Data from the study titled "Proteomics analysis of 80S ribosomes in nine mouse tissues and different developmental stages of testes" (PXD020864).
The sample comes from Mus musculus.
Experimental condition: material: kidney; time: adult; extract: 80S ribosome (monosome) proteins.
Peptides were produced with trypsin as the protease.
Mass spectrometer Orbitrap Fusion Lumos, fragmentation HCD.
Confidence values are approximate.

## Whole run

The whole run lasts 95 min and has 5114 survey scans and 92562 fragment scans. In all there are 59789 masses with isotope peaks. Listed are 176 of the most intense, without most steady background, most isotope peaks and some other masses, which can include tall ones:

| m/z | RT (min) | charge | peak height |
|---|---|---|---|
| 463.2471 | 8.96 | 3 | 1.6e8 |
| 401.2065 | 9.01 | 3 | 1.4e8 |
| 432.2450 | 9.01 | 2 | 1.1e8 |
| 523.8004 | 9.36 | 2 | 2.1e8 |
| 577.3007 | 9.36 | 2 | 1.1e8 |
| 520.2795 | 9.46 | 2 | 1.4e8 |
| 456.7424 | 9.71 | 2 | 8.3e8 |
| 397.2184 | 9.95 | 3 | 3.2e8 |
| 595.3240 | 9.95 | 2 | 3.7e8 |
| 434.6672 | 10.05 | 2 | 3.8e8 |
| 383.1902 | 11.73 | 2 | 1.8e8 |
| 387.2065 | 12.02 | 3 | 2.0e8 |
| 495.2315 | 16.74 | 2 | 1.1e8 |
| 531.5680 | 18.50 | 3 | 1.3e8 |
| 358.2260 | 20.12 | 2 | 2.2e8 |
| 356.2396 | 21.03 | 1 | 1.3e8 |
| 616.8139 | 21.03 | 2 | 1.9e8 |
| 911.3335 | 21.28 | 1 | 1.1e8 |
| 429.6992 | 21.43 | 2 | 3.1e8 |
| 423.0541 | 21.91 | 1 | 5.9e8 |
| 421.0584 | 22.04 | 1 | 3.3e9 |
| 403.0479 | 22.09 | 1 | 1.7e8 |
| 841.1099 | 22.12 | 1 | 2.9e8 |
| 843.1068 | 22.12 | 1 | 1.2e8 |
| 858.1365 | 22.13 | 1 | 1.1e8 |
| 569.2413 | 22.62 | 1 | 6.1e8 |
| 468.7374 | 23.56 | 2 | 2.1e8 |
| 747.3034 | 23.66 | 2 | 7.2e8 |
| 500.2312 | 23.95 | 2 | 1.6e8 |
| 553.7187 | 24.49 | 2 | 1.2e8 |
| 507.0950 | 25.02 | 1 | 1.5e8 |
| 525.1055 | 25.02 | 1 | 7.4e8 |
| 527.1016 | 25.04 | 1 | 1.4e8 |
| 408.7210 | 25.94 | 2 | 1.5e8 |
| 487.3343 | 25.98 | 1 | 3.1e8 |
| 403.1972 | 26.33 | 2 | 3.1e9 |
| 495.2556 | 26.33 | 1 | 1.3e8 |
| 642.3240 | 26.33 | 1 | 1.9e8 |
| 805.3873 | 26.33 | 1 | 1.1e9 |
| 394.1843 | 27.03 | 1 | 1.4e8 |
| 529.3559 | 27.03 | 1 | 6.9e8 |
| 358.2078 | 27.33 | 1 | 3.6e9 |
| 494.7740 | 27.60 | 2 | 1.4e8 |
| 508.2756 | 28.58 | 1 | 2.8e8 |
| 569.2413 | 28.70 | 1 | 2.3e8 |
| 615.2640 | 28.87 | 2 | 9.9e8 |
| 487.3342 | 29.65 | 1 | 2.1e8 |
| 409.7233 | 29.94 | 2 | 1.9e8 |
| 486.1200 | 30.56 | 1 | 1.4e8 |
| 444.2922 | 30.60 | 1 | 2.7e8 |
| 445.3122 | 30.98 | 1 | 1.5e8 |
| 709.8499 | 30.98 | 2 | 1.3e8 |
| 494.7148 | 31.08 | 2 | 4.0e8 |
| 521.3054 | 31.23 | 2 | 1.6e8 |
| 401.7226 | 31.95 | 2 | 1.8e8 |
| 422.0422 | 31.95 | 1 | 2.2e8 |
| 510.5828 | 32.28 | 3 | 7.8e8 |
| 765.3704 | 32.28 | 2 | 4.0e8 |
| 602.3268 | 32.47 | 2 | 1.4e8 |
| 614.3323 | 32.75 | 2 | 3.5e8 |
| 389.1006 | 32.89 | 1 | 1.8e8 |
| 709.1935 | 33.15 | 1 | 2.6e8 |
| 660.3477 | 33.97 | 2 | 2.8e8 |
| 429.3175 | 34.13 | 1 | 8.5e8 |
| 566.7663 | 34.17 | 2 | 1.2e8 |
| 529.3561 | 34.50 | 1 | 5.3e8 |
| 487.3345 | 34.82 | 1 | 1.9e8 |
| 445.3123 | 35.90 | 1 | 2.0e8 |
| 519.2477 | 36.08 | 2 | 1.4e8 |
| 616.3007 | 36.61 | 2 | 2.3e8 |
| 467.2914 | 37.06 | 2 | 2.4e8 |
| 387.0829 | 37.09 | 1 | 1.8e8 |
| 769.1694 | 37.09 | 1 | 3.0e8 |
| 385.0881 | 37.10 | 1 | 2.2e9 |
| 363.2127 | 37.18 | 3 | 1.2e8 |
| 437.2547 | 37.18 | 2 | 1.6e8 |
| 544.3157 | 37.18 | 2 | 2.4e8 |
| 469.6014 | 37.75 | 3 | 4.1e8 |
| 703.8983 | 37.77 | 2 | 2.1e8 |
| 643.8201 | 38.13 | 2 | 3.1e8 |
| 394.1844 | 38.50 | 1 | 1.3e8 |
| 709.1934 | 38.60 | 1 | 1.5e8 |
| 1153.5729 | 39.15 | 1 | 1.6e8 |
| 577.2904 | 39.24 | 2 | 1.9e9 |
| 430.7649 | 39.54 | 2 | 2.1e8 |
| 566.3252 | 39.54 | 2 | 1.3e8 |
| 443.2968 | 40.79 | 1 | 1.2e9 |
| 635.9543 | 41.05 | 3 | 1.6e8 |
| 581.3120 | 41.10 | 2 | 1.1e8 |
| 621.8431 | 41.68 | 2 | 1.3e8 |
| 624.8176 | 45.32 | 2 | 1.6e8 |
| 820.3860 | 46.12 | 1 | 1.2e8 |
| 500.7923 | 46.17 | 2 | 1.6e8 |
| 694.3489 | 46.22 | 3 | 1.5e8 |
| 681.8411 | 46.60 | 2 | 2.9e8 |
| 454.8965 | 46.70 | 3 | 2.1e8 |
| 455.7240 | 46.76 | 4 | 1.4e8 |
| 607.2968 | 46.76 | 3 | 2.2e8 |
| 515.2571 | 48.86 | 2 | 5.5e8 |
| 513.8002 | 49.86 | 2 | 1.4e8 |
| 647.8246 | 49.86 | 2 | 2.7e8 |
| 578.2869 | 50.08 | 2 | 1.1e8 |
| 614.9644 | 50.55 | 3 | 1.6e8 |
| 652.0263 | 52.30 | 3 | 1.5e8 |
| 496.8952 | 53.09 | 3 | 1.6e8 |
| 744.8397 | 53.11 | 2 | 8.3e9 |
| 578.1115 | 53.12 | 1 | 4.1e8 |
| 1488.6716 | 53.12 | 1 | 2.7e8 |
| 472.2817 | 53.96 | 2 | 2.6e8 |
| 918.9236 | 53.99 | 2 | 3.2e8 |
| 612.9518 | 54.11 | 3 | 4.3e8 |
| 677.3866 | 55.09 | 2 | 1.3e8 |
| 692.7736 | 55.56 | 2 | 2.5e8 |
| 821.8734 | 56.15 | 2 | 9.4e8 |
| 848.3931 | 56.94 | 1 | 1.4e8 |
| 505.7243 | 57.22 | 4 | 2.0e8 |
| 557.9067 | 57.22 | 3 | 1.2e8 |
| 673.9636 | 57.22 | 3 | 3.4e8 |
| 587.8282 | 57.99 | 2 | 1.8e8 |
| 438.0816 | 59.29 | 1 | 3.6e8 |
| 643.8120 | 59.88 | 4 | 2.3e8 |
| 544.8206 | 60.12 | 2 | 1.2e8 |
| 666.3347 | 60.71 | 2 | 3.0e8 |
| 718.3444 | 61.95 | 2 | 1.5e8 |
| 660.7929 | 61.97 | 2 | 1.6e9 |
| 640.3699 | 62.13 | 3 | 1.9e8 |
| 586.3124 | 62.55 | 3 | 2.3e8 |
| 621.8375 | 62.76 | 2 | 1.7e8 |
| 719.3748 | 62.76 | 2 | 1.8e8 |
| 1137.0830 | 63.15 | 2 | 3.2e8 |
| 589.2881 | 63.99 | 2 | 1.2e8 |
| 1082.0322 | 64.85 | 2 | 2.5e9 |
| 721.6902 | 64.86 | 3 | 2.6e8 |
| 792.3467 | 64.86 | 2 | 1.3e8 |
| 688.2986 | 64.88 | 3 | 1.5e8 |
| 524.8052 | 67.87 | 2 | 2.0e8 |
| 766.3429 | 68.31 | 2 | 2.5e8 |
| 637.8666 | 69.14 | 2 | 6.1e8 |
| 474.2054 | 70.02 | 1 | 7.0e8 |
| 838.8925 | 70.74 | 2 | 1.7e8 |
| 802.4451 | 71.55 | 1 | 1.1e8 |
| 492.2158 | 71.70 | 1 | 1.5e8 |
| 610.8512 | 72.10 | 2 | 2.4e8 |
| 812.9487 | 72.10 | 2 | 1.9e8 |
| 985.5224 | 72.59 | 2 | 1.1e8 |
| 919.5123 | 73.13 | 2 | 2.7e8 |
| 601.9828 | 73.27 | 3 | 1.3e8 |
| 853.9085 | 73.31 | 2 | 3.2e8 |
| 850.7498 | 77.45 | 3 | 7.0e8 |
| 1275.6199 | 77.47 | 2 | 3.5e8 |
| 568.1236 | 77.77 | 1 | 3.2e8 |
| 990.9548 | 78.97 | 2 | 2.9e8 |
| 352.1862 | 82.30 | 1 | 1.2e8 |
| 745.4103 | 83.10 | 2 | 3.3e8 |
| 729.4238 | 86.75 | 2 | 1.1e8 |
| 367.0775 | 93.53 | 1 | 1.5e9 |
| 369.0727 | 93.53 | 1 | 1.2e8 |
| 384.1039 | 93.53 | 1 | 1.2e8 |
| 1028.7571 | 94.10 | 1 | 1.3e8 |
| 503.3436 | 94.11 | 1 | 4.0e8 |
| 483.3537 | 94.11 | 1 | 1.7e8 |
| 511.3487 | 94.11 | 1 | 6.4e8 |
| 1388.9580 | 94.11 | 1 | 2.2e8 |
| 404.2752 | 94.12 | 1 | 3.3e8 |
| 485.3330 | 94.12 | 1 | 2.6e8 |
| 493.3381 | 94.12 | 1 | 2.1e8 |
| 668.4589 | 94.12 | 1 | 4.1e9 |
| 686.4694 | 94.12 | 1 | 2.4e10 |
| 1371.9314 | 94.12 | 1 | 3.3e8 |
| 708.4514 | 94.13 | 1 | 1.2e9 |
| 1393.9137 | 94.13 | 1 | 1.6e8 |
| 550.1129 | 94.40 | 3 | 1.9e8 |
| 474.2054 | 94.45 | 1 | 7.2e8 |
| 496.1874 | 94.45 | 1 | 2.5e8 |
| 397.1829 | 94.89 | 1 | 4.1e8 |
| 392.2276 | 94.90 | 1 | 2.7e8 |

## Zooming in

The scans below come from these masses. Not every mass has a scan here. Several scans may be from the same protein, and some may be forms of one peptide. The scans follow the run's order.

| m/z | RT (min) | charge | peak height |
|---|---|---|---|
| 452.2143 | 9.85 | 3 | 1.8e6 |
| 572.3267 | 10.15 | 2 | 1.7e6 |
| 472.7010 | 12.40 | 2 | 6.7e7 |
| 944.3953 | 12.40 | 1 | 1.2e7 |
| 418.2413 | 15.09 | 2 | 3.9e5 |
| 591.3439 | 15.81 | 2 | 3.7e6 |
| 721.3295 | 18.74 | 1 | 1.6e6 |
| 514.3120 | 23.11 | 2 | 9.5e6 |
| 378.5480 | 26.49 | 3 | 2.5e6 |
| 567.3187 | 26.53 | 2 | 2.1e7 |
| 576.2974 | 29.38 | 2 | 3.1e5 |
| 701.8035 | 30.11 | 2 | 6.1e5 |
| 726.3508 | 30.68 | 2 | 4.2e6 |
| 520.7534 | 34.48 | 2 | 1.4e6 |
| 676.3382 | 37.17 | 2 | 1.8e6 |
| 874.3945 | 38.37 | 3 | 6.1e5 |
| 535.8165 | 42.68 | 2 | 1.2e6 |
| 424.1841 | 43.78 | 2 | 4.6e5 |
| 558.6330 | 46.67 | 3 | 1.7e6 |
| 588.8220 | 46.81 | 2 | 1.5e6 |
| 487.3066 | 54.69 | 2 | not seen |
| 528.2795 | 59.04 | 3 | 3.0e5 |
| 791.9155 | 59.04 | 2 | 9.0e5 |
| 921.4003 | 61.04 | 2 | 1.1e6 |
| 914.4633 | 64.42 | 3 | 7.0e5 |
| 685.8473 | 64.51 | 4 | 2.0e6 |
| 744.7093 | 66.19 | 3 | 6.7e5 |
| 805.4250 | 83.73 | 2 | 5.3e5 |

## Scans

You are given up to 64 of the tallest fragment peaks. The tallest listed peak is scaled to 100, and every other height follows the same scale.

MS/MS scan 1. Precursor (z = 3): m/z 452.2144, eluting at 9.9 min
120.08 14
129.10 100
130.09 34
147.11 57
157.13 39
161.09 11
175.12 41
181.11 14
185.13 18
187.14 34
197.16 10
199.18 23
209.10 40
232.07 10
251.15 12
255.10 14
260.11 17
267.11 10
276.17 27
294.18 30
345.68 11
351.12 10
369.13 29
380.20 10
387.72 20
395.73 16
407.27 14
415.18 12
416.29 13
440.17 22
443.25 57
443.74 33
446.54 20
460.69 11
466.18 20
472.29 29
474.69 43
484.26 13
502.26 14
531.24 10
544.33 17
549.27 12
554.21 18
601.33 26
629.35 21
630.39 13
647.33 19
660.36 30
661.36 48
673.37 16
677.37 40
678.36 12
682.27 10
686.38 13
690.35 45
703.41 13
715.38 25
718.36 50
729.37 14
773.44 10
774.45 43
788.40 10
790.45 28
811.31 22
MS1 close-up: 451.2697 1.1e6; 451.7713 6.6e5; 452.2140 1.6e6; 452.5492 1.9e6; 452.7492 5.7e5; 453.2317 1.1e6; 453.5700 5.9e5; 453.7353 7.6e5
Top hit: HAC[Carbamidomethyl]ANQEHIFK
Confidence: 99%
Protein: Agrin (Agrn, A2ASQ1)
Marked peaks: {"147.11": "y1", "294.18": "y2", "407.27": "y3", "544.33": "y4", "673.37": "y5", "209.10": "b2", "369.13": "b3", "440.17": "b4", "554.21": "b5", "682.27": "b6", "811.31": "b7", "474.69": "b8++", "531.24": "b9++", "129.10": "y1-H2O", "130.09": "y1-NH3", "351.12": "b3-H2O", "466.18": "b8-NH3++", "181.11": "a2", "446.54": "precursor-NH3+++", "120.08": "immonium F"}

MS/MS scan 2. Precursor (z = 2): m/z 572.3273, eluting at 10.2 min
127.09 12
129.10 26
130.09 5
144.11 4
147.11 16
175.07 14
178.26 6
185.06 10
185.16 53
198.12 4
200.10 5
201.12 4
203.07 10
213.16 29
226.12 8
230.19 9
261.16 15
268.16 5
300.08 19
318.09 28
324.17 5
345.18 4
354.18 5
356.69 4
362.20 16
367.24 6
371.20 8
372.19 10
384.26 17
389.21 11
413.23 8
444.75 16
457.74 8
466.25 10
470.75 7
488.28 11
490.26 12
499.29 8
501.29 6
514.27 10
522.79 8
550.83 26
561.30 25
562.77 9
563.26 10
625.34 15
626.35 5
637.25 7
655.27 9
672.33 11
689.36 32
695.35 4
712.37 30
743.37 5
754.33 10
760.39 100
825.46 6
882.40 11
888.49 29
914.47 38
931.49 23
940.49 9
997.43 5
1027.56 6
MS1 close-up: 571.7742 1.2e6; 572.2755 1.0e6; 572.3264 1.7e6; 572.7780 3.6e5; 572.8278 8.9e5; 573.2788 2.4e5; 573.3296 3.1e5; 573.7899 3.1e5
Top hit: VLK[Carbamyl]AQAQSQK
Confidence: 85%
Protein: Large ribosomal subunit protein eL34 (Rpl34, Q9D1R9)
Marked peaks: {"147.11": "y1", "362.20": "y3", "490.26": "y4", "561.30": "y5", "689.36": "y6", "345.18": "y6++", "760.39": "y7", "931.49": "y8", "466.25": "y8++", "522.79": "y9++", "213.16": "b2", "384.26": "b3", "129.10": "y1-H2O", "130.09": "y1-NH3", "672.33": "y6-NH3", "743.37": "y7-NH3", "372.19": "y7-NH3++", "914.47": "y8-NH3", "457.74": "y8-NH3++", "1027.56": "y9-NH3", "367.24": "b3-NH3", "185.16": "a2", "200.10": "int. AQ", "371.20": "int. K[Carbamyl]AQ"}

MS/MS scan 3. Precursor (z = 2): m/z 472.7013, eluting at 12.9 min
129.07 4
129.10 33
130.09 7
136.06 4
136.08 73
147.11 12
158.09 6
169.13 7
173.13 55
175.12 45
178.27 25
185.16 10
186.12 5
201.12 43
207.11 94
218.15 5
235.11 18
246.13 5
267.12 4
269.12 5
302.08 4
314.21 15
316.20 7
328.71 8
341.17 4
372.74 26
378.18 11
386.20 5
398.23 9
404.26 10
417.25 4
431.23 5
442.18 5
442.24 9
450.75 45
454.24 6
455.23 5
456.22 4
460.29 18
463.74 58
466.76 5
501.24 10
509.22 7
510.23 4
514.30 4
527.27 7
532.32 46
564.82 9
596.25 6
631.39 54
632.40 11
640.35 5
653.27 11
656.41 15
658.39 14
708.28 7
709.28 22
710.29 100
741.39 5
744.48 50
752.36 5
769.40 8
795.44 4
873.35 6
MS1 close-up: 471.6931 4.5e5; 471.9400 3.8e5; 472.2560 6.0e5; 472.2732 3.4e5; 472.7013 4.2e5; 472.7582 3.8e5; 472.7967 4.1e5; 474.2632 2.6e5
Top hit: AYGGSMC[Carbamidomethyl]AK
Confidence: 99%
Protein: Large ribosomal subunit protein eL34 (Rpl34, Q9D1R9)
Marked peaks: {"147.11": "y1", "218.15": "y2", "378.18": "y3", "509.22": "y4", "596.25": "y5", "653.27": "y6", "710.29": "y7", "873.35": "y8", "235.11": "b2", "129.10": "y1-H2O", "130.09": "y1-NH3", "201.12": "y2-NH3", "207.11": "a2", "136.08": "immonium Y"}

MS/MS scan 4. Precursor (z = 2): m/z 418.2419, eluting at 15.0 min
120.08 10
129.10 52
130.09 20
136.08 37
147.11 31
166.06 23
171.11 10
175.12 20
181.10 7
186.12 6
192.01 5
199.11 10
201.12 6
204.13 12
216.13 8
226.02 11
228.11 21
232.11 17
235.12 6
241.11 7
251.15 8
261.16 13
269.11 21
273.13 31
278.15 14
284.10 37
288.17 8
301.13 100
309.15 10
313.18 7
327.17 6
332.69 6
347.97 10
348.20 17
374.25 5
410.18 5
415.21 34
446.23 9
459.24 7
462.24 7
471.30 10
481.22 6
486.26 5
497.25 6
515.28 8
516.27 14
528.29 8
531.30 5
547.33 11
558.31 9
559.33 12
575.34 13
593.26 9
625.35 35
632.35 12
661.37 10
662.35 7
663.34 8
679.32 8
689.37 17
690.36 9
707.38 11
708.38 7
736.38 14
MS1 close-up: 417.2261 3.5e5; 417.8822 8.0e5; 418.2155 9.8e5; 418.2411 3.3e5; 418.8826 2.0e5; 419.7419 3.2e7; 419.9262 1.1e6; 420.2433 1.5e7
Top hit: GRFTIGGK
Confidence: 95%
Protein: Galactose mutarotase (Galm, Q8K157)
Marked peaks: {"147.11": "y1", "204.13": "y2", "261.16": "y3", "374.25": "y4", "462.24": "b4", "575.34": "b5", "288.17": "b5++", "632.35": "b6", "689.37": "b7", "129.10": "y1-H2O", "130.09": "y1-NH3", "186.12": "y2-H2O", "558.31": "b5-NH3", "547.33": "a5", "120.08": "immonium F"}

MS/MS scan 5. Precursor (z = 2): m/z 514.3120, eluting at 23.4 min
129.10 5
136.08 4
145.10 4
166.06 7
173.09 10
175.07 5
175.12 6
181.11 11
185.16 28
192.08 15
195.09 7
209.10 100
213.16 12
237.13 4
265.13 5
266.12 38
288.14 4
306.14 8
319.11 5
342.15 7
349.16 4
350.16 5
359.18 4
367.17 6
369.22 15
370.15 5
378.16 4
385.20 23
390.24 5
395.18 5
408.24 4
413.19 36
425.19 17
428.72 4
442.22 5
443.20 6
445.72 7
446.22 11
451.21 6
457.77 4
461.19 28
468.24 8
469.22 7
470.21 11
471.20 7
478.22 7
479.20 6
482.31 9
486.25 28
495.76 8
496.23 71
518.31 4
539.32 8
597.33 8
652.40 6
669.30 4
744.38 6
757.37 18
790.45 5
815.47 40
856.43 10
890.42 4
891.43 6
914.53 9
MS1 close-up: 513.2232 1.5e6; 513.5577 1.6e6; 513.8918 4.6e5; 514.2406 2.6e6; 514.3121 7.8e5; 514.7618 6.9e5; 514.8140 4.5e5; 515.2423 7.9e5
Top hit: IVYLYTKK
Confidence: 90%
Protein: Large ribosomal subunit protein eL34 (Rpl34, Q9D1R9)
Marked peaks: {"539.32": "y4", "652.40": "y5", "815.47": "y6", "408.24": "y6++", "914.53": "y7", "457.77": "y7++", "213.16": "b2", "129.10": "y1-H2O", "185.16": "a2", "136.08": "immonium Y"}
Apparently also in the isolation window: TAVC[Carbamidomethyl]DIPPR (2+, m/z 514.76): b2 173.09, y1 175.12, y3 369.22, y4 482.31, y5 597.33, y6 757.37, y7 856.43

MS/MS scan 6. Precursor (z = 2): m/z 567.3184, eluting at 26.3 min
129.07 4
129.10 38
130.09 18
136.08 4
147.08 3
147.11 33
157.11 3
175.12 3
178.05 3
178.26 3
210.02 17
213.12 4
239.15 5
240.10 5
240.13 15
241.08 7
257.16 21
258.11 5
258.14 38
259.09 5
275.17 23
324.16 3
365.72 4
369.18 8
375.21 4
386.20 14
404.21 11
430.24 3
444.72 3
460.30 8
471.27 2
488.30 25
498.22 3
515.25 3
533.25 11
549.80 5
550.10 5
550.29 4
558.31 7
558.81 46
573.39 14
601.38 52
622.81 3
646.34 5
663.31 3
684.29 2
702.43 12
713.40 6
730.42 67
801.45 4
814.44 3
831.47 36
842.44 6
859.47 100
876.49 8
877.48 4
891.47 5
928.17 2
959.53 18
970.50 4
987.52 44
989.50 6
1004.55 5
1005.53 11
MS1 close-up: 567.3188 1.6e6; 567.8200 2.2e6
Top hit: RAFLIEEQK
Confidence: 99%
Protein: Large ribosomal subunit protein eL34 (Rpl34, Q9D1R9)
Marked peaks: {"147.11": "y1", "275.17": "y2", "404.21": "y3", "533.25": "y4", "646.34": "y5", "375.21": "b3", "488.30": "b4", "601.38": "b5", "730.42": "b6", "365.72": "b6++", "859.47": "b7", "430.24": "b7++", "987.52": "b8", "129.10": "y1-H2O", "130.09": "y1-NH3", "257.16": "y2-H2O", "258.14": "y2-NH3", "386.20": "y3-H2O", "515.25": "y4-H2O", "471.27": "b4-NH3", "713.40": "b6-NH3", "842.44": "b7-NH3", "970.50": "b8-NH3", "460.30": "a4", "573.39": "a5", "702.43": "a6", "831.47": "a7", "959.53": "a8", "558.31": "precursor-H2O++", "558.81": "precursor-NH3++", "240.10": "int. EQ-H2O", "241.08": "int. EE-H2O", "258.11": "int. EQ", "259.09": "int. EE"}

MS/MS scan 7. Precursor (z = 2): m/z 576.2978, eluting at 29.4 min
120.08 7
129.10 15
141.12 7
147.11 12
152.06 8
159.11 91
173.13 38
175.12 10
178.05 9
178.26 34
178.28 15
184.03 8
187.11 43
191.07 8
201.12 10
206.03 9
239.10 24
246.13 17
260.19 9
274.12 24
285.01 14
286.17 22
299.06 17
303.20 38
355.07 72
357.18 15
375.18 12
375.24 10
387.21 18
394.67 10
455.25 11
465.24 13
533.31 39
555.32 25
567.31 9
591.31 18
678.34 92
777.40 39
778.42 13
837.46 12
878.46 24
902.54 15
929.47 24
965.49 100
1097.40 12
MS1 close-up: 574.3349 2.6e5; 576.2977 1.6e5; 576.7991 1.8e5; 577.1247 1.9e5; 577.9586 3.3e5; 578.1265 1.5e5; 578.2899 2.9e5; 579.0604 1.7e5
Top hit: SVSTVSSELSR
Confidence: 99%
Protein: Lipid transferase CIDEB (Cideb, O70303)
Marked peaks: {"175.12": "y1", "375.24": "y3", "591.31": "y5", "678.34": "y6", "777.40": "y7", "878.46": "y8", "965.49": "y9", "187.11": "b2", "375.18": "b4", "357.18": "b4-H2O", "159.11": "a2", "173.13": "int. TV-CO", "201.12": "int. TV"}

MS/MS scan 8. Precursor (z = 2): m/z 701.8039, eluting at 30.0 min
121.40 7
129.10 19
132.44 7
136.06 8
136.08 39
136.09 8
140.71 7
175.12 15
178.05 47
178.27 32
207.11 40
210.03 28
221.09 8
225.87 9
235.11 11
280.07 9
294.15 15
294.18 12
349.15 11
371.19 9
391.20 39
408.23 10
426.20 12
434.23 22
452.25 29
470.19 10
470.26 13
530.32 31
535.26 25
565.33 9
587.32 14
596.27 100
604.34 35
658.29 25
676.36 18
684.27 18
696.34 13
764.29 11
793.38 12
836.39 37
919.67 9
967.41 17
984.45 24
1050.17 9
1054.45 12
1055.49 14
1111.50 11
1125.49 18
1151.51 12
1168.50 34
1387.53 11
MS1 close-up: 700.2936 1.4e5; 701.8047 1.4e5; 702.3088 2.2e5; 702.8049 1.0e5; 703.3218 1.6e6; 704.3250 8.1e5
Against scan 3, this peptide measures about 458.21 Da heavier. Recurring here: that scan's b2. Moved by the same mass: that scan's y2 to 676.36 (y5 here), y3 to 836.39 (y6 here), y4 to 967.41 (y7 here), y5 to 1054.45 (y8 here), y6 to 1111.50 (y9 here).
Top hit: AYGGSMC[Carbamidomethyl]AK[Carbamyl]C[Carbamidomethyl]VR
Confidence: 90%
Protein: Large ribosomal subunit protein eL34 (Rpl34, Q9D1R9)
Marked peaks: {"175.12": "y1", "434.23": "y3", "676.36": "y5", "836.39": "y6", "967.41": "y7", "1054.45": "y8", "1111.50": "y9", "1168.50": "y10", "235.11": "b2", "349.15": "b4", "207.11": "a2", "136.08": "immonium Y"}

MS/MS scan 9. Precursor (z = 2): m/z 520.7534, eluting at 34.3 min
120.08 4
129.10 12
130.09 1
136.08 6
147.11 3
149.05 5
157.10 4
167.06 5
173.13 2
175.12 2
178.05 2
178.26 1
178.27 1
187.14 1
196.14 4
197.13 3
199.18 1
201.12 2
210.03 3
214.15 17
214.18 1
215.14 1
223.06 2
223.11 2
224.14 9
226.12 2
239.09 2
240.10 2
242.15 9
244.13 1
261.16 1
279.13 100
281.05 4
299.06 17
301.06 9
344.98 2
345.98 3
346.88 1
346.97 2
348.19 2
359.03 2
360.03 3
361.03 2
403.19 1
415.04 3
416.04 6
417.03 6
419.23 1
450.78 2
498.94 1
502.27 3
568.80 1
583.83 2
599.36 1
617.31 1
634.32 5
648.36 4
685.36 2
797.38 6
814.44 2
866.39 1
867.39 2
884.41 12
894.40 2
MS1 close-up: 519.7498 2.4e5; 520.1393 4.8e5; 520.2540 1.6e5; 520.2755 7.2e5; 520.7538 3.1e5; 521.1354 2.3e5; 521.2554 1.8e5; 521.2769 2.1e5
Top hit: [Carbamyl]-LSYNTASNK
Confidence: 85%
Protein: Large ribosomal subunit protein eL34 (Rpl34, Q9D1R9)
Marked peaks: {"147.11": "y1", "261.16": "y2", "348.19": "y3", "419.23": "y4", "634.32": "y6", "797.38": "y7", "884.41": "y8", "157.10": "b1", "244.13": "b2", "894.40": "b8", "130.09": "y1-NH3", "867.39": "y8-NH3", "226.12": "b2-H2O", "129.10": "a1", "136.08": "immonium Y"}

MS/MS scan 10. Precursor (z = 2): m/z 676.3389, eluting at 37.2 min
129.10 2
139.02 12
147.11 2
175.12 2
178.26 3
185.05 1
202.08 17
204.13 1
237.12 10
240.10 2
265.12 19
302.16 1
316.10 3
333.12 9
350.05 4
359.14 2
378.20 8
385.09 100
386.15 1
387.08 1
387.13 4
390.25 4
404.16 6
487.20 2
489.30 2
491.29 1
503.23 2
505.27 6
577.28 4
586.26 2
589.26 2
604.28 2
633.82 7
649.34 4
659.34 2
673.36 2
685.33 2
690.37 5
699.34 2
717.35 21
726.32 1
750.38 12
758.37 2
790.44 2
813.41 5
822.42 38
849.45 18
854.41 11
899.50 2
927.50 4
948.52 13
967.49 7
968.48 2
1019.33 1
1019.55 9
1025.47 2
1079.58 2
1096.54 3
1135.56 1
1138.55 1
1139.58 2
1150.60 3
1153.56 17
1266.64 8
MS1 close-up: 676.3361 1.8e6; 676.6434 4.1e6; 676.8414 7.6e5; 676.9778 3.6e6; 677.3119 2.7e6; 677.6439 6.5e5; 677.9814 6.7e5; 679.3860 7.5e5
Top hit: SNMAVVTC[Carbamidomethyl]GSVVK
Confidence: 99%
Protein: Stromal cell-derived factor 2 (Sdf2, Q9DCT5)
Marked peaks: {"147.11": "y1", "489.30": "y5", "649.34": "y6", "750.38": "y7", "849.45": "y8", "948.52": "y9", "1019.55": "y10", "1150.60": "y11", "202.08": "b2", "333.12": "b3", "404.16": "b4", "503.23": "b5", "129.10": "y1-H2O", "185.05": "b2-NH3", "316.10": "b3-NH3", "386.15": "b4-H2O", "387.13": "b4-NH3", "685.33": "b7-H2O", "302.16": "int. MAV"}

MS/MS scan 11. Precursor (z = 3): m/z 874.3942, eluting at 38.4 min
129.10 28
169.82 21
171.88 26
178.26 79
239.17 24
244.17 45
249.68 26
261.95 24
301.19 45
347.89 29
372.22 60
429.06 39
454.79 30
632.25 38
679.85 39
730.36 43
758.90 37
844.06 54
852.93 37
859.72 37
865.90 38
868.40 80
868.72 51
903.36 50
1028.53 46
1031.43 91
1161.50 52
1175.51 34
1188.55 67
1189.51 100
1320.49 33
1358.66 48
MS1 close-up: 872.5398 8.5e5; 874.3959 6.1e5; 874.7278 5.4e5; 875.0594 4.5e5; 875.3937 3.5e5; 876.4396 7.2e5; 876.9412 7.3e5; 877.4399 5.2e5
Top hit: GAVRDDC[Carbamidomethyl]EQMTGLC[Carbamidomethyl]SC[Carbamidomethyl]RPGVAGPK
Confidence: 90%
Protein: Agrin (Agrn, A2ASQ1)
Marked peaks: {"244.17": "y2", "301.19": "y3", "372.22": "y4", "1028.53": "y10", "1188.55": "y11", "1358.66": "y13", "679.85": "y13++", "730.36": "y14++", "903.36": "b8", "1031.43": "b9", "632.25": "b11++", "1189.51": "b22++", "129.10": "y1-H2O", "868.40": "precursor-H2O+++", "868.72": "precursor-NH3+++"}

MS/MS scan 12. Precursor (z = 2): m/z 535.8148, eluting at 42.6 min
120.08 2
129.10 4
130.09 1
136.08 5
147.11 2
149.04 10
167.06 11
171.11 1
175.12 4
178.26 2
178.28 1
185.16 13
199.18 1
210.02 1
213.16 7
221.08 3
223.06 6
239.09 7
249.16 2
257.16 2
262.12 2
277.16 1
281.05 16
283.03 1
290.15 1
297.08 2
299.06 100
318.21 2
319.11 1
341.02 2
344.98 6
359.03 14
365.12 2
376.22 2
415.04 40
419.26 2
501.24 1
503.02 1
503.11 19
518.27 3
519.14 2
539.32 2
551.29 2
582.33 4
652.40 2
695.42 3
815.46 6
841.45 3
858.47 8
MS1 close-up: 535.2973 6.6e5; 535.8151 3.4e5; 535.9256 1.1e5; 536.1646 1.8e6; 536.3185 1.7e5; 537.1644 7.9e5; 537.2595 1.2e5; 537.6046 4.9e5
Compared with scan 5, the neutral mass is about 43.01 Da heavier. The peaks in common include that scan's b2. Shifted by that mass: scan 5's y4 to 582.33, y5 to 695.42, y6 to 858.47.
Top hit: IVYLYTK[Carbamyl]K
Confidence: 75%
Protein: Large ribosomal subunit protein eL34 (Rpl34, Q9D1R9), if the peptide is right
Marked peaks: {"147.11": "y1", "318.21": "y2", "419.26": "y3", "582.33": "y4", "695.42": "y5", "858.47": "y6", "213.16": "b2", "376.22": "b3", "129.10": "y1-H2O", "130.09": "y1-NH3", "841.45": "y6-NH3", "185.16": "a2", "136.08": "immonium Y"}

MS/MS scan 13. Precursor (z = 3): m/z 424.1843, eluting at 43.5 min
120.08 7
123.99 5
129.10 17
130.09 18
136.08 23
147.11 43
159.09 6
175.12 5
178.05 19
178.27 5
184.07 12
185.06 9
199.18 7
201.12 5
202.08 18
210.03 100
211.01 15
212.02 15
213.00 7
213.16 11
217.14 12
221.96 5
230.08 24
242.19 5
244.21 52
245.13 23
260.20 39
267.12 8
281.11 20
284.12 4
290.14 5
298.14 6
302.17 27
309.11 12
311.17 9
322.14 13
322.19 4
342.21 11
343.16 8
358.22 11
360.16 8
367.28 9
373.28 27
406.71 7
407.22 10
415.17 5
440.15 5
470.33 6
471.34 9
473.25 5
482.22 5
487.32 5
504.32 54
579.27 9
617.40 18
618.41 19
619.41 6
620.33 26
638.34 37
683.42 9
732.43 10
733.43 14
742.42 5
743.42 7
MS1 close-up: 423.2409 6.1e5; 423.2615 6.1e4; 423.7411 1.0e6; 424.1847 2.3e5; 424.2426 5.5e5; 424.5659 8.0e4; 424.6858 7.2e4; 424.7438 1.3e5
Top hit: unassigned
Seems to contain ions of: NDLMLIK (2+, m/z 423.74): y1 147.11, b2 230.08, y2 260.20, b3 343.16, y3 373.28, y4 504.32, y5 617.40, y6 732.43

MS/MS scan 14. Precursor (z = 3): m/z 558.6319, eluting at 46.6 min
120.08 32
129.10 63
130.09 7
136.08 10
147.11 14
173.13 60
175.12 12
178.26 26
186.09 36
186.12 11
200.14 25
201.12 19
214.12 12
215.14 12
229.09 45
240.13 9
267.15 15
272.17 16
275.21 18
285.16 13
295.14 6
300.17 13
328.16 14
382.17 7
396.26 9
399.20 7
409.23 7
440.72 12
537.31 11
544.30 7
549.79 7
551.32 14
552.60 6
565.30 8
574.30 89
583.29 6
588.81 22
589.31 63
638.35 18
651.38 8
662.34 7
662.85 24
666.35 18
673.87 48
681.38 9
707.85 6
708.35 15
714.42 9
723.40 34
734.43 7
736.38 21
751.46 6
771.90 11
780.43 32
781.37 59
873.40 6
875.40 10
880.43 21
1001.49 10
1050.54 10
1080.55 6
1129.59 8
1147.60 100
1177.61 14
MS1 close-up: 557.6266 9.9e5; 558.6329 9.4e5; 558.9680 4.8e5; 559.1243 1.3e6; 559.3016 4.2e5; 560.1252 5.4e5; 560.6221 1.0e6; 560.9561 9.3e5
Top hit: [Carbamyl]-ANVAKPGLVDDFEKK
Confidence: 85%
Protein: ATP synthase peripheral stalk subunit d, mitochondrial (Atp5pd, Q9DCX2)
Marked peaks: {"147.11": "y1", "275.21": "y2", "551.32": "y4", "666.35": "y5", "781.37": "y6", "880.43": "y7", "440.72": "y7++", "1050.54": "y9", "1147.60": "y10", "574.30": "y10++", "638.35": "y11++", "673.87": "y12++", "723.40": "y13++", "780.43": "y14++", "229.09": "b2", "328.16": "b3", "399.20": "b4", "681.38": "b7", "129.10": "y1-H2O", "130.09": "y1-NH3", "1129.59": "y10-H2O", "565.30": "y10-H2O++", "771.90": "y14-NH3++", "382.17": "b4-NH3", "300.17": "a3", "186.12": "int. NV-CO", "200.14": "int. AK", "214.12": "int. NV", "285.16": "int. NVA", "396.26": "int. VAKP", "120.08": "immonium F"}

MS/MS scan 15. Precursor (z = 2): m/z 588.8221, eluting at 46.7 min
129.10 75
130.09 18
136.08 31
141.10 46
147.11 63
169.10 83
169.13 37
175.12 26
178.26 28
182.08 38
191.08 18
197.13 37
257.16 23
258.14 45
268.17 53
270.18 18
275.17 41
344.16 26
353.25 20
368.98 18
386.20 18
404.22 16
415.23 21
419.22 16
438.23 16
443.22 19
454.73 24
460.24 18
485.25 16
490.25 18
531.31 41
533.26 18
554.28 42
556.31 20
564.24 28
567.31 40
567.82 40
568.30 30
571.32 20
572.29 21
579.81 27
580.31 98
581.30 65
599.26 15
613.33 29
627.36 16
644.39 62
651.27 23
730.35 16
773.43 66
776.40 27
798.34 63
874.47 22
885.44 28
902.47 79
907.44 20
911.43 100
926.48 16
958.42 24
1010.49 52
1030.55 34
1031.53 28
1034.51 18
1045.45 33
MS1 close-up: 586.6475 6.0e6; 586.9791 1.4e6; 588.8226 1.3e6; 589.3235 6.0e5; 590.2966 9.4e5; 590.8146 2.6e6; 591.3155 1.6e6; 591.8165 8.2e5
Against scan 6, this peptide measures about 43.01 Da heavier. Shared peaks include that scan's y1, y2, y3 and y4. Moved by the same mass: scan 6's b4 to 531.31, b5 to 644.39, b6 to 773.43, b7 to 902.47.
Top hit: [Carbamyl]-RAFLIEEQK
Confidence: 65%
Protein: Large ribosomal subunit protein eL34 (Rpl34, Q9D1R9), if the peptide is right
Marked peaks: {"147.11": "y1", "275.17": "y2", "404.22": "y3", "533.26": "y4", "531.31": "b4", "644.39": "b5", "773.43": "b6", "902.47": "b7", "129.10": "y1-H2O", "130.09": "y1-NH3", "257.16": "y2-H2O", "258.14": "y2-NH3", "386.20": "y3-H2O", "627.36": "b5-NH3", "885.44": "b7-NH3", "580.31": "precursor-NH3++"}

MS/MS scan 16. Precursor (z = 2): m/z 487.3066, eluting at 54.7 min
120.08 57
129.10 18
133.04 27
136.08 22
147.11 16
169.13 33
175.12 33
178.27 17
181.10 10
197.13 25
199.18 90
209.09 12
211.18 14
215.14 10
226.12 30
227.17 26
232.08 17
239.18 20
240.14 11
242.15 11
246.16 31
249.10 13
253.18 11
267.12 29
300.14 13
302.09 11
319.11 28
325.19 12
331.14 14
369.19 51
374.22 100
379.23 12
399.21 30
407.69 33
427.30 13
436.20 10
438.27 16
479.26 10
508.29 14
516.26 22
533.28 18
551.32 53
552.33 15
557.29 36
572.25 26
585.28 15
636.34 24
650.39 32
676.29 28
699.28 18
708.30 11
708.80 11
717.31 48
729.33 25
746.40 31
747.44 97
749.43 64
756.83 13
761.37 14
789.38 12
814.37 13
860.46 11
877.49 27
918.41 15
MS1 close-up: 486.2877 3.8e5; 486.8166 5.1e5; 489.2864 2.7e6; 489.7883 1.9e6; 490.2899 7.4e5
Top hit: LLPVGALYK
Confidence: 98%
Protein: 6-pyruvoyl tetrahydrobiopterin synthase (Pts, Q9R1Z7)
Marked peaks: {"147.11": "y1", "551.32": "y5", "650.39": "y6", "747.44": "y7", "374.22": "y7++", "227.17": "b2", "129.10": "y1-H2O", "199.18": "a2", "242.15": "int. GAL", "325.19": "int. PVGA", "438.27": "int. PVGAL", "136.08": "immonium Y"}

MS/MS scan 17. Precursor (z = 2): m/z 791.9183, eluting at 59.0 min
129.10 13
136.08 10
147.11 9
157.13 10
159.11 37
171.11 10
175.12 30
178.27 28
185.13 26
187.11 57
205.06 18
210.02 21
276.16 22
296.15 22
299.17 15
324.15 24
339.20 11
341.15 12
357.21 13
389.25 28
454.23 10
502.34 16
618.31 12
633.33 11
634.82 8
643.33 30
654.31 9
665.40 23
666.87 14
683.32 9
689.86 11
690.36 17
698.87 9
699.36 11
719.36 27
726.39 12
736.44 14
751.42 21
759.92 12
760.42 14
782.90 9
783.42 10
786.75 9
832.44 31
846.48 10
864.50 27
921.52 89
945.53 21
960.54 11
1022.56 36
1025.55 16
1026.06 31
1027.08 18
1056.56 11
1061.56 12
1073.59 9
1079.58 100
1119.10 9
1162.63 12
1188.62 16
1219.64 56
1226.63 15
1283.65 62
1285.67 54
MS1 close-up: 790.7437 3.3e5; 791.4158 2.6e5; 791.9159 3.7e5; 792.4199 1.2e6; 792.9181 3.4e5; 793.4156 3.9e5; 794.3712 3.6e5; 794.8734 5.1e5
Top hit: SVIGM[Oxidation]GTGAGAYILTR
Confidence: 99%
Protein: Protein NDRG1 (Ndrg1, Q62433)
Marked peaks: {"175.12": "y1", "276.16": "y2", "389.25": "y3", "502.34": "y4", "665.40": "y5", "736.44": "y6", "864.50": "y8", "921.52": "y9", "1022.56": "y10", "1079.58": "y11", "1226.63": "y12", "1283.65": "y13", "698.87": "y14++", "187.11": "b2", "357.21": "b4", "846.48": "y8-H2O", "1162.63": "y12-CH4SO", "1219.64": "y13-CH4SO", "633.33": "y13-H2O++", "666.87": "y14-CH4SO++", "689.86": "y14-H2O++", "339.20": "b4-H2O", "159.11": "a2", "759.92": "precursor-CH4SO++", "171.11": "int. IG", "205.06": "int. GM[Oxidation]", "136.08": "immonium Y", "690.36": "y14-H2O++ isotope", "699.36": "y14++ isotope", "760.42": "precursor-CH4SO++ isotope"}
Apparently also in the isolation window: IANPDQLLTQDVEK (2+, m/z 792.42): y1 147.11, b2 185.13, b3 299.17, y5 618.31, y6 719.36, y8 945.53, y9 1073.59, y11 1285.67

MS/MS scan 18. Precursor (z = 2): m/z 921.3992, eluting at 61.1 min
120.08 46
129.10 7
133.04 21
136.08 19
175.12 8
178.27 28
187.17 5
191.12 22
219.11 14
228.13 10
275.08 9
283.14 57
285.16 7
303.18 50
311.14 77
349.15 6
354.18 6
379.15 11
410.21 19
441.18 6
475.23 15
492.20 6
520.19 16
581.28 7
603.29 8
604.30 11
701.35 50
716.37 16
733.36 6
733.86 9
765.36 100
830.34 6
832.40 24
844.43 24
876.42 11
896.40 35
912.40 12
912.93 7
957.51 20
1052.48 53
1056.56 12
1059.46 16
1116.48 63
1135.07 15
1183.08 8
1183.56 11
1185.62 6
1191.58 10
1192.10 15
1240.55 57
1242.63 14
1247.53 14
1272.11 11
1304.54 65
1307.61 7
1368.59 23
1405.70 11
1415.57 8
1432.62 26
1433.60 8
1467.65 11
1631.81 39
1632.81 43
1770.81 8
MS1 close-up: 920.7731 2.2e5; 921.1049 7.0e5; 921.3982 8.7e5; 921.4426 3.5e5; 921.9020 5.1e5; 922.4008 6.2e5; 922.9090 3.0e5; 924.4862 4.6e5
Top hit: YFVQGMGYMPSASM[Oxidation]TR
Confidence: 99%
Protein: Protein NDRG1 (Ndrg1, Q62433)
Marked peaks: {"175.12": "y1", "581.28": "y5", "765.36": "y7", "896.40": "y8", "1059.46": "y9", "1116.48": "y10", "1247.53": "y11", "1304.54": "y12", "1432.62": "y13", "311.14": "b2", "410.21": "b3", "701.35": "y7-CH4SO", "832.40": "y8-CH4SO", "1052.48": "y10-CH4SO", "1240.55": "y12-CH4SO", "1368.59": "y13-CH4SO", "1415.57": "y13-NH3", "283.14": "a2", "912.40": "precursor-H2O++", "228.13": "int. VQ", "285.16": "int. VQG", "120.08": "immonium F", "136.08": "immonium Y"}
Apparently also in the isolation window: FAC[Carbamidomethyl]NGTVIEHPEYGEVIQLQGDQR (3+, m/z 920.77): b2 219.11, y2 303.18, b3 379.15, y4 475.23, y5 603.29, y6 716.37, y7 844.43, y8 957.51, y10 1185.62, y12 1405.70, y14 1631.81

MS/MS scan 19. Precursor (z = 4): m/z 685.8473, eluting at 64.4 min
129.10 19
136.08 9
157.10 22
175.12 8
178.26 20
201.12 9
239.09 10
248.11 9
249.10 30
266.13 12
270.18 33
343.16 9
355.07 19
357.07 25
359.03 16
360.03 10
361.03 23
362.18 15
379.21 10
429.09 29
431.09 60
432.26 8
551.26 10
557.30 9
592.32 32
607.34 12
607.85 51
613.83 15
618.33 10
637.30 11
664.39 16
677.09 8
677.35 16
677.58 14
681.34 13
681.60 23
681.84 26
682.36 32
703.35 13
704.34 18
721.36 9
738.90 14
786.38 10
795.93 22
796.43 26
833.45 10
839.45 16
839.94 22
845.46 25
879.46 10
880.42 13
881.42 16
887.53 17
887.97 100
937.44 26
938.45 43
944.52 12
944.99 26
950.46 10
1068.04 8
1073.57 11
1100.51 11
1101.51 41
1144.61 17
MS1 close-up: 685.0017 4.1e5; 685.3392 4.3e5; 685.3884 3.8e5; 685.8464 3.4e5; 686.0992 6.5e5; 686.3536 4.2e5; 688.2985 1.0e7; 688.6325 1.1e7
Top hit: QHILNDMNPSNLHLFISAYNSRR
Confidence: 99%
Protein: Protein NDRG1 (Ndrg1, Q62433)
Marked peaks: {"175.12": "y1", "557.30": "y9++", "613.83": "y10++", "682.36": "y11++", "738.90": "y12++", "795.93": "y13++", "839.45": "y14++", "887.97": "y15++", "592.32": "y15+++", "944.99": "y16++", "1068.04": "y18++", "266.13": "b2", "379.21": "b3", "721.36": "b6", "677.35": "y5-H2O", "879.46": "y15-NH3++", "248.11": "b2-H2O", "249.10": "b2-NH3", "362.18": "b3-NH3", "703.35": "b6-H2O", "704.34": "b6-NH3", "681.34": "precursor-H2O++++", "681.60": "precursor-NH3++++", "343.16": "int. LND", "136.08": "immonium Y", "681.84": "precursor-NH3++++ isotope", "796.43": "y13++ isotope", "839.94": "y14++ isotope"}

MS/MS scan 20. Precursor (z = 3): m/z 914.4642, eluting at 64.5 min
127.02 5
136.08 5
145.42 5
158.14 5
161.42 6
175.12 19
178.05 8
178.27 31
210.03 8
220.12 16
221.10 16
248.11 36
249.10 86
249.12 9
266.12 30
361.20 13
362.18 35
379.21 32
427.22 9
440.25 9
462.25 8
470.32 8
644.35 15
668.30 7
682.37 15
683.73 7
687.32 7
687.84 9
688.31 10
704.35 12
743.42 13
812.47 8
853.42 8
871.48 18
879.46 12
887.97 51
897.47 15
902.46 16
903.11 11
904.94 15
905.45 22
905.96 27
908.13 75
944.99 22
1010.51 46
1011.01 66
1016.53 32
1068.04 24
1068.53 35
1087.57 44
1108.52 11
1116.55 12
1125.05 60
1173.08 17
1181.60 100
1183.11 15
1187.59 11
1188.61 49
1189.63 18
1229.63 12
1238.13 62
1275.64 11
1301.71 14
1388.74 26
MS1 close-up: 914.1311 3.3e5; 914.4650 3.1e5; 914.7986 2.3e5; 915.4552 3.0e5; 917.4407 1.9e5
Top hit: QHILNDMNPSNLHLFISAYNSRR via the M+1 peak
Confidence: 90%
Protein: Protein NDRG1 (Ndrg1, Q62433)
Marked peaks: {"175.12": "y1", "853.42": "y7", "427.22": "y7++", "682.37": "y11++", "887.97": "y15++", "944.99": "y16++", "1010.51": "y17++", "1068.04": "y18++", "1125.05": "y19++", "1181.60": "y20++", "1238.13": "y21++", "266.12": "b2", "379.21": "b3", "879.46": "y15-NH3++", "1116.55": "y19-NH3++", "1173.08": "y20-NH3++", "1229.63": "y21-NH3++", "248.11": "b2-H2O", "249.10": "b2-NH3", "361.20": "b3-H2O", "362.18": "b3-NH3", "908.13": "precursor-H2O+++", "136.08": "immonium Y", "1011.01": "y17++ isotope", "1068.53": "y18++ isotope"}

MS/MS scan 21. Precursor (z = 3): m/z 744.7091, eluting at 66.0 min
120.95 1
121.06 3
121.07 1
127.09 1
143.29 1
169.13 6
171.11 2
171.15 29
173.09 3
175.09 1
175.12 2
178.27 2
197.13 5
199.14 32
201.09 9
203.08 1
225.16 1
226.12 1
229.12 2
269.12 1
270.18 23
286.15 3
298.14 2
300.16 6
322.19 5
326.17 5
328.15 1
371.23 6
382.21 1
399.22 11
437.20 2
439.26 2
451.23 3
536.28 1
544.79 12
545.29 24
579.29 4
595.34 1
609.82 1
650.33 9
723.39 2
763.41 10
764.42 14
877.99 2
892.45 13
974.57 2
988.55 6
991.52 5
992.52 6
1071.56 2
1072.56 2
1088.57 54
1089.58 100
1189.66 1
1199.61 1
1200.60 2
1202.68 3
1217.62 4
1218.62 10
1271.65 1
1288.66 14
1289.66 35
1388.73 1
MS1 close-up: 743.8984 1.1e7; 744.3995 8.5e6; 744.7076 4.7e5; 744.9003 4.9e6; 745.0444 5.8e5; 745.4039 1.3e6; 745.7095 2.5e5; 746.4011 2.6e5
Top hit: MADC[Carbamidomethyl]GGLPQISQPAKLAEAFK
Confidence: 90%
Protein: Protein NDRG1 (Ndrg1, Q62433)
Marked peaks: {"439.26": "y8++", "974.57": "y9", "1189.66": "y11", "595.34": "y11++", "764.42": "y14++", "877.99": "y17++", "203.08": "b2", "175.09": "a2"}

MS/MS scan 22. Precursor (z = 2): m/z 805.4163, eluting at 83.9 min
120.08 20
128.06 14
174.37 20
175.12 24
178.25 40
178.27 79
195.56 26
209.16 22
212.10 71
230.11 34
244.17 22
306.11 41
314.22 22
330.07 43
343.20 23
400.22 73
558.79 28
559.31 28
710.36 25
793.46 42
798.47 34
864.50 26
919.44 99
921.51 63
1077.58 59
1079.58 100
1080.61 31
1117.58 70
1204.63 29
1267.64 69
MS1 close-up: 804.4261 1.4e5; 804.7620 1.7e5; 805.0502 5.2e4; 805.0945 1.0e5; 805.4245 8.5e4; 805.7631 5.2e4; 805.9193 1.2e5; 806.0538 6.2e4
Compared with scan 17, this peptide measures about 27.00 Da heavier. The peaks in common include that scan's y1, y8, y9 and y11.
Top hit: [Carbamyl]-SVIGMGTGAGAYILTR
Confidence: 90%
Protein: Protein NDRG1 (Ndrg1, Q62433)
Marked peaks: {"175.12": "y1", "793.46": "y7", "864.50": "y8", "921.51": "y9", "1079.58": "y11", "1267.64": "y13", "230.11": "b2", "343.20": "b3", "400.22": "b4", "212.10": "b2-H2O"}

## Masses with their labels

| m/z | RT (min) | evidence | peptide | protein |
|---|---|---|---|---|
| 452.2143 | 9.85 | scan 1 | HAC[Carbamidomethyl]ANQEHIFK | Agrn |
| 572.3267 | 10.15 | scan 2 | VLK[Carbamyl]AQAQSQK | Rpl34 |
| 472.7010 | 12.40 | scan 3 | AYGGSMC[Carbamidomethyl]AK | Rpl34 |
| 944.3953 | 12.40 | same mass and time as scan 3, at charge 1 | AYGGSMC[Carbamidomethyl]AK | Rpl34 |
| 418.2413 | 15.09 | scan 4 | GRFTIGGK | Galm |
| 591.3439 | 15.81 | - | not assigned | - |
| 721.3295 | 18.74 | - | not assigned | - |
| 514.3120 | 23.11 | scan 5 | IVYLYTKK | Rpl34 |
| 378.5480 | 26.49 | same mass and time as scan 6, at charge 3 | RAFLIEEQK | Rpl34 |
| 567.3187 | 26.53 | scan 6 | RAFLIEEQK | Rpl34 |
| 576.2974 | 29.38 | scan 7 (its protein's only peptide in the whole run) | SVSTVSSELSR | Cideb (rests on one peptide) |
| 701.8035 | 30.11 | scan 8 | AYGGSMC[Carbamidomethyl]AK[Carbamyl]C[Carbamidomethyl]VR | Rpl34 |
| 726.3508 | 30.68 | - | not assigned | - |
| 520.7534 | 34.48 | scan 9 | [Carbamyl]-LSYNTASNK | Rpl34 |
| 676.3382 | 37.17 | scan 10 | SNMAVVTC[Carbamidomethyl]GSVVK | Sdf2 |
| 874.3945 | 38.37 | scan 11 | GAVRDDC[Carbamidomethyl]EQMTGLC[Carbamidomethyl]SC[Carbamidomethyl]RPGVAGPK | Agrn |
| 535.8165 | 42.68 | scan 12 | IVYLYTK[Carbamyl]K (uncertain) | Rpl34, if the peptide is right |
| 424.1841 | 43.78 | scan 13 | not assigned | - |
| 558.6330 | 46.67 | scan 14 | [Carbamyl]-ANVAKPGLVDDFEKK | Atp5pd |
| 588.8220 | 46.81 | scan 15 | [Carbamyl]-RAFLIEEQK (uncertain) | Rpl34, if the peptide is right |
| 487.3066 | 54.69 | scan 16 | LLPVGALYK | Pts |
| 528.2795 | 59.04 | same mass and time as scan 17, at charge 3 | SVIGM[Oxidation]GTGAGAYILTR | Ndrg1 |
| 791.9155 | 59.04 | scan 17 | SVIGM[Oxidation]GTGAGAYILTR | Ndrg1 |
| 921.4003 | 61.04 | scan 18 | YFVQGMGYMPSASM[Oxidation]TR | Ndrg1 |
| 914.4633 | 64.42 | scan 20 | QHILNDMNPSNLHLFISAYNSRR via the M+1 peak | Ndrg1 |
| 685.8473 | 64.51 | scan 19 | QHILNDMNPSNLHLFISAYNSRR | Ndrg1 |
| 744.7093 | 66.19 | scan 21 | MADC[Carbamidomethyl]GGLPQISQPAKLAEAFK | Ndrg1 |
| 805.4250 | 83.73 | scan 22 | [Carbamyl]-SVIGMGTGAGAYILTR | Ndrg1 |

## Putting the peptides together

- Scans 1 and 11: 2 peptides of Agrin (Agrn, A2ASQ1). These scans cover residues 196-206 and 748-771 of its 1950 residues.
- Scans 2, 3, 5, 6, 8 and 9: 6 peptides of Large ribosomal subunit protein eL34 (Rpl34, Q9D1R9). These scans cover residues 11-19, 30-37, 77-88, 93-101 and 106-115 of its 117 residues. Scans 12 and 15 may belong here too.
- Scans 17, 18, 19, 20, 21 and 22: 4 peptides of Protein NDRG1 (Ndrg1, Q62433). These scans cover residues 133-148, 213-235 and 286-322 of its 394 residues.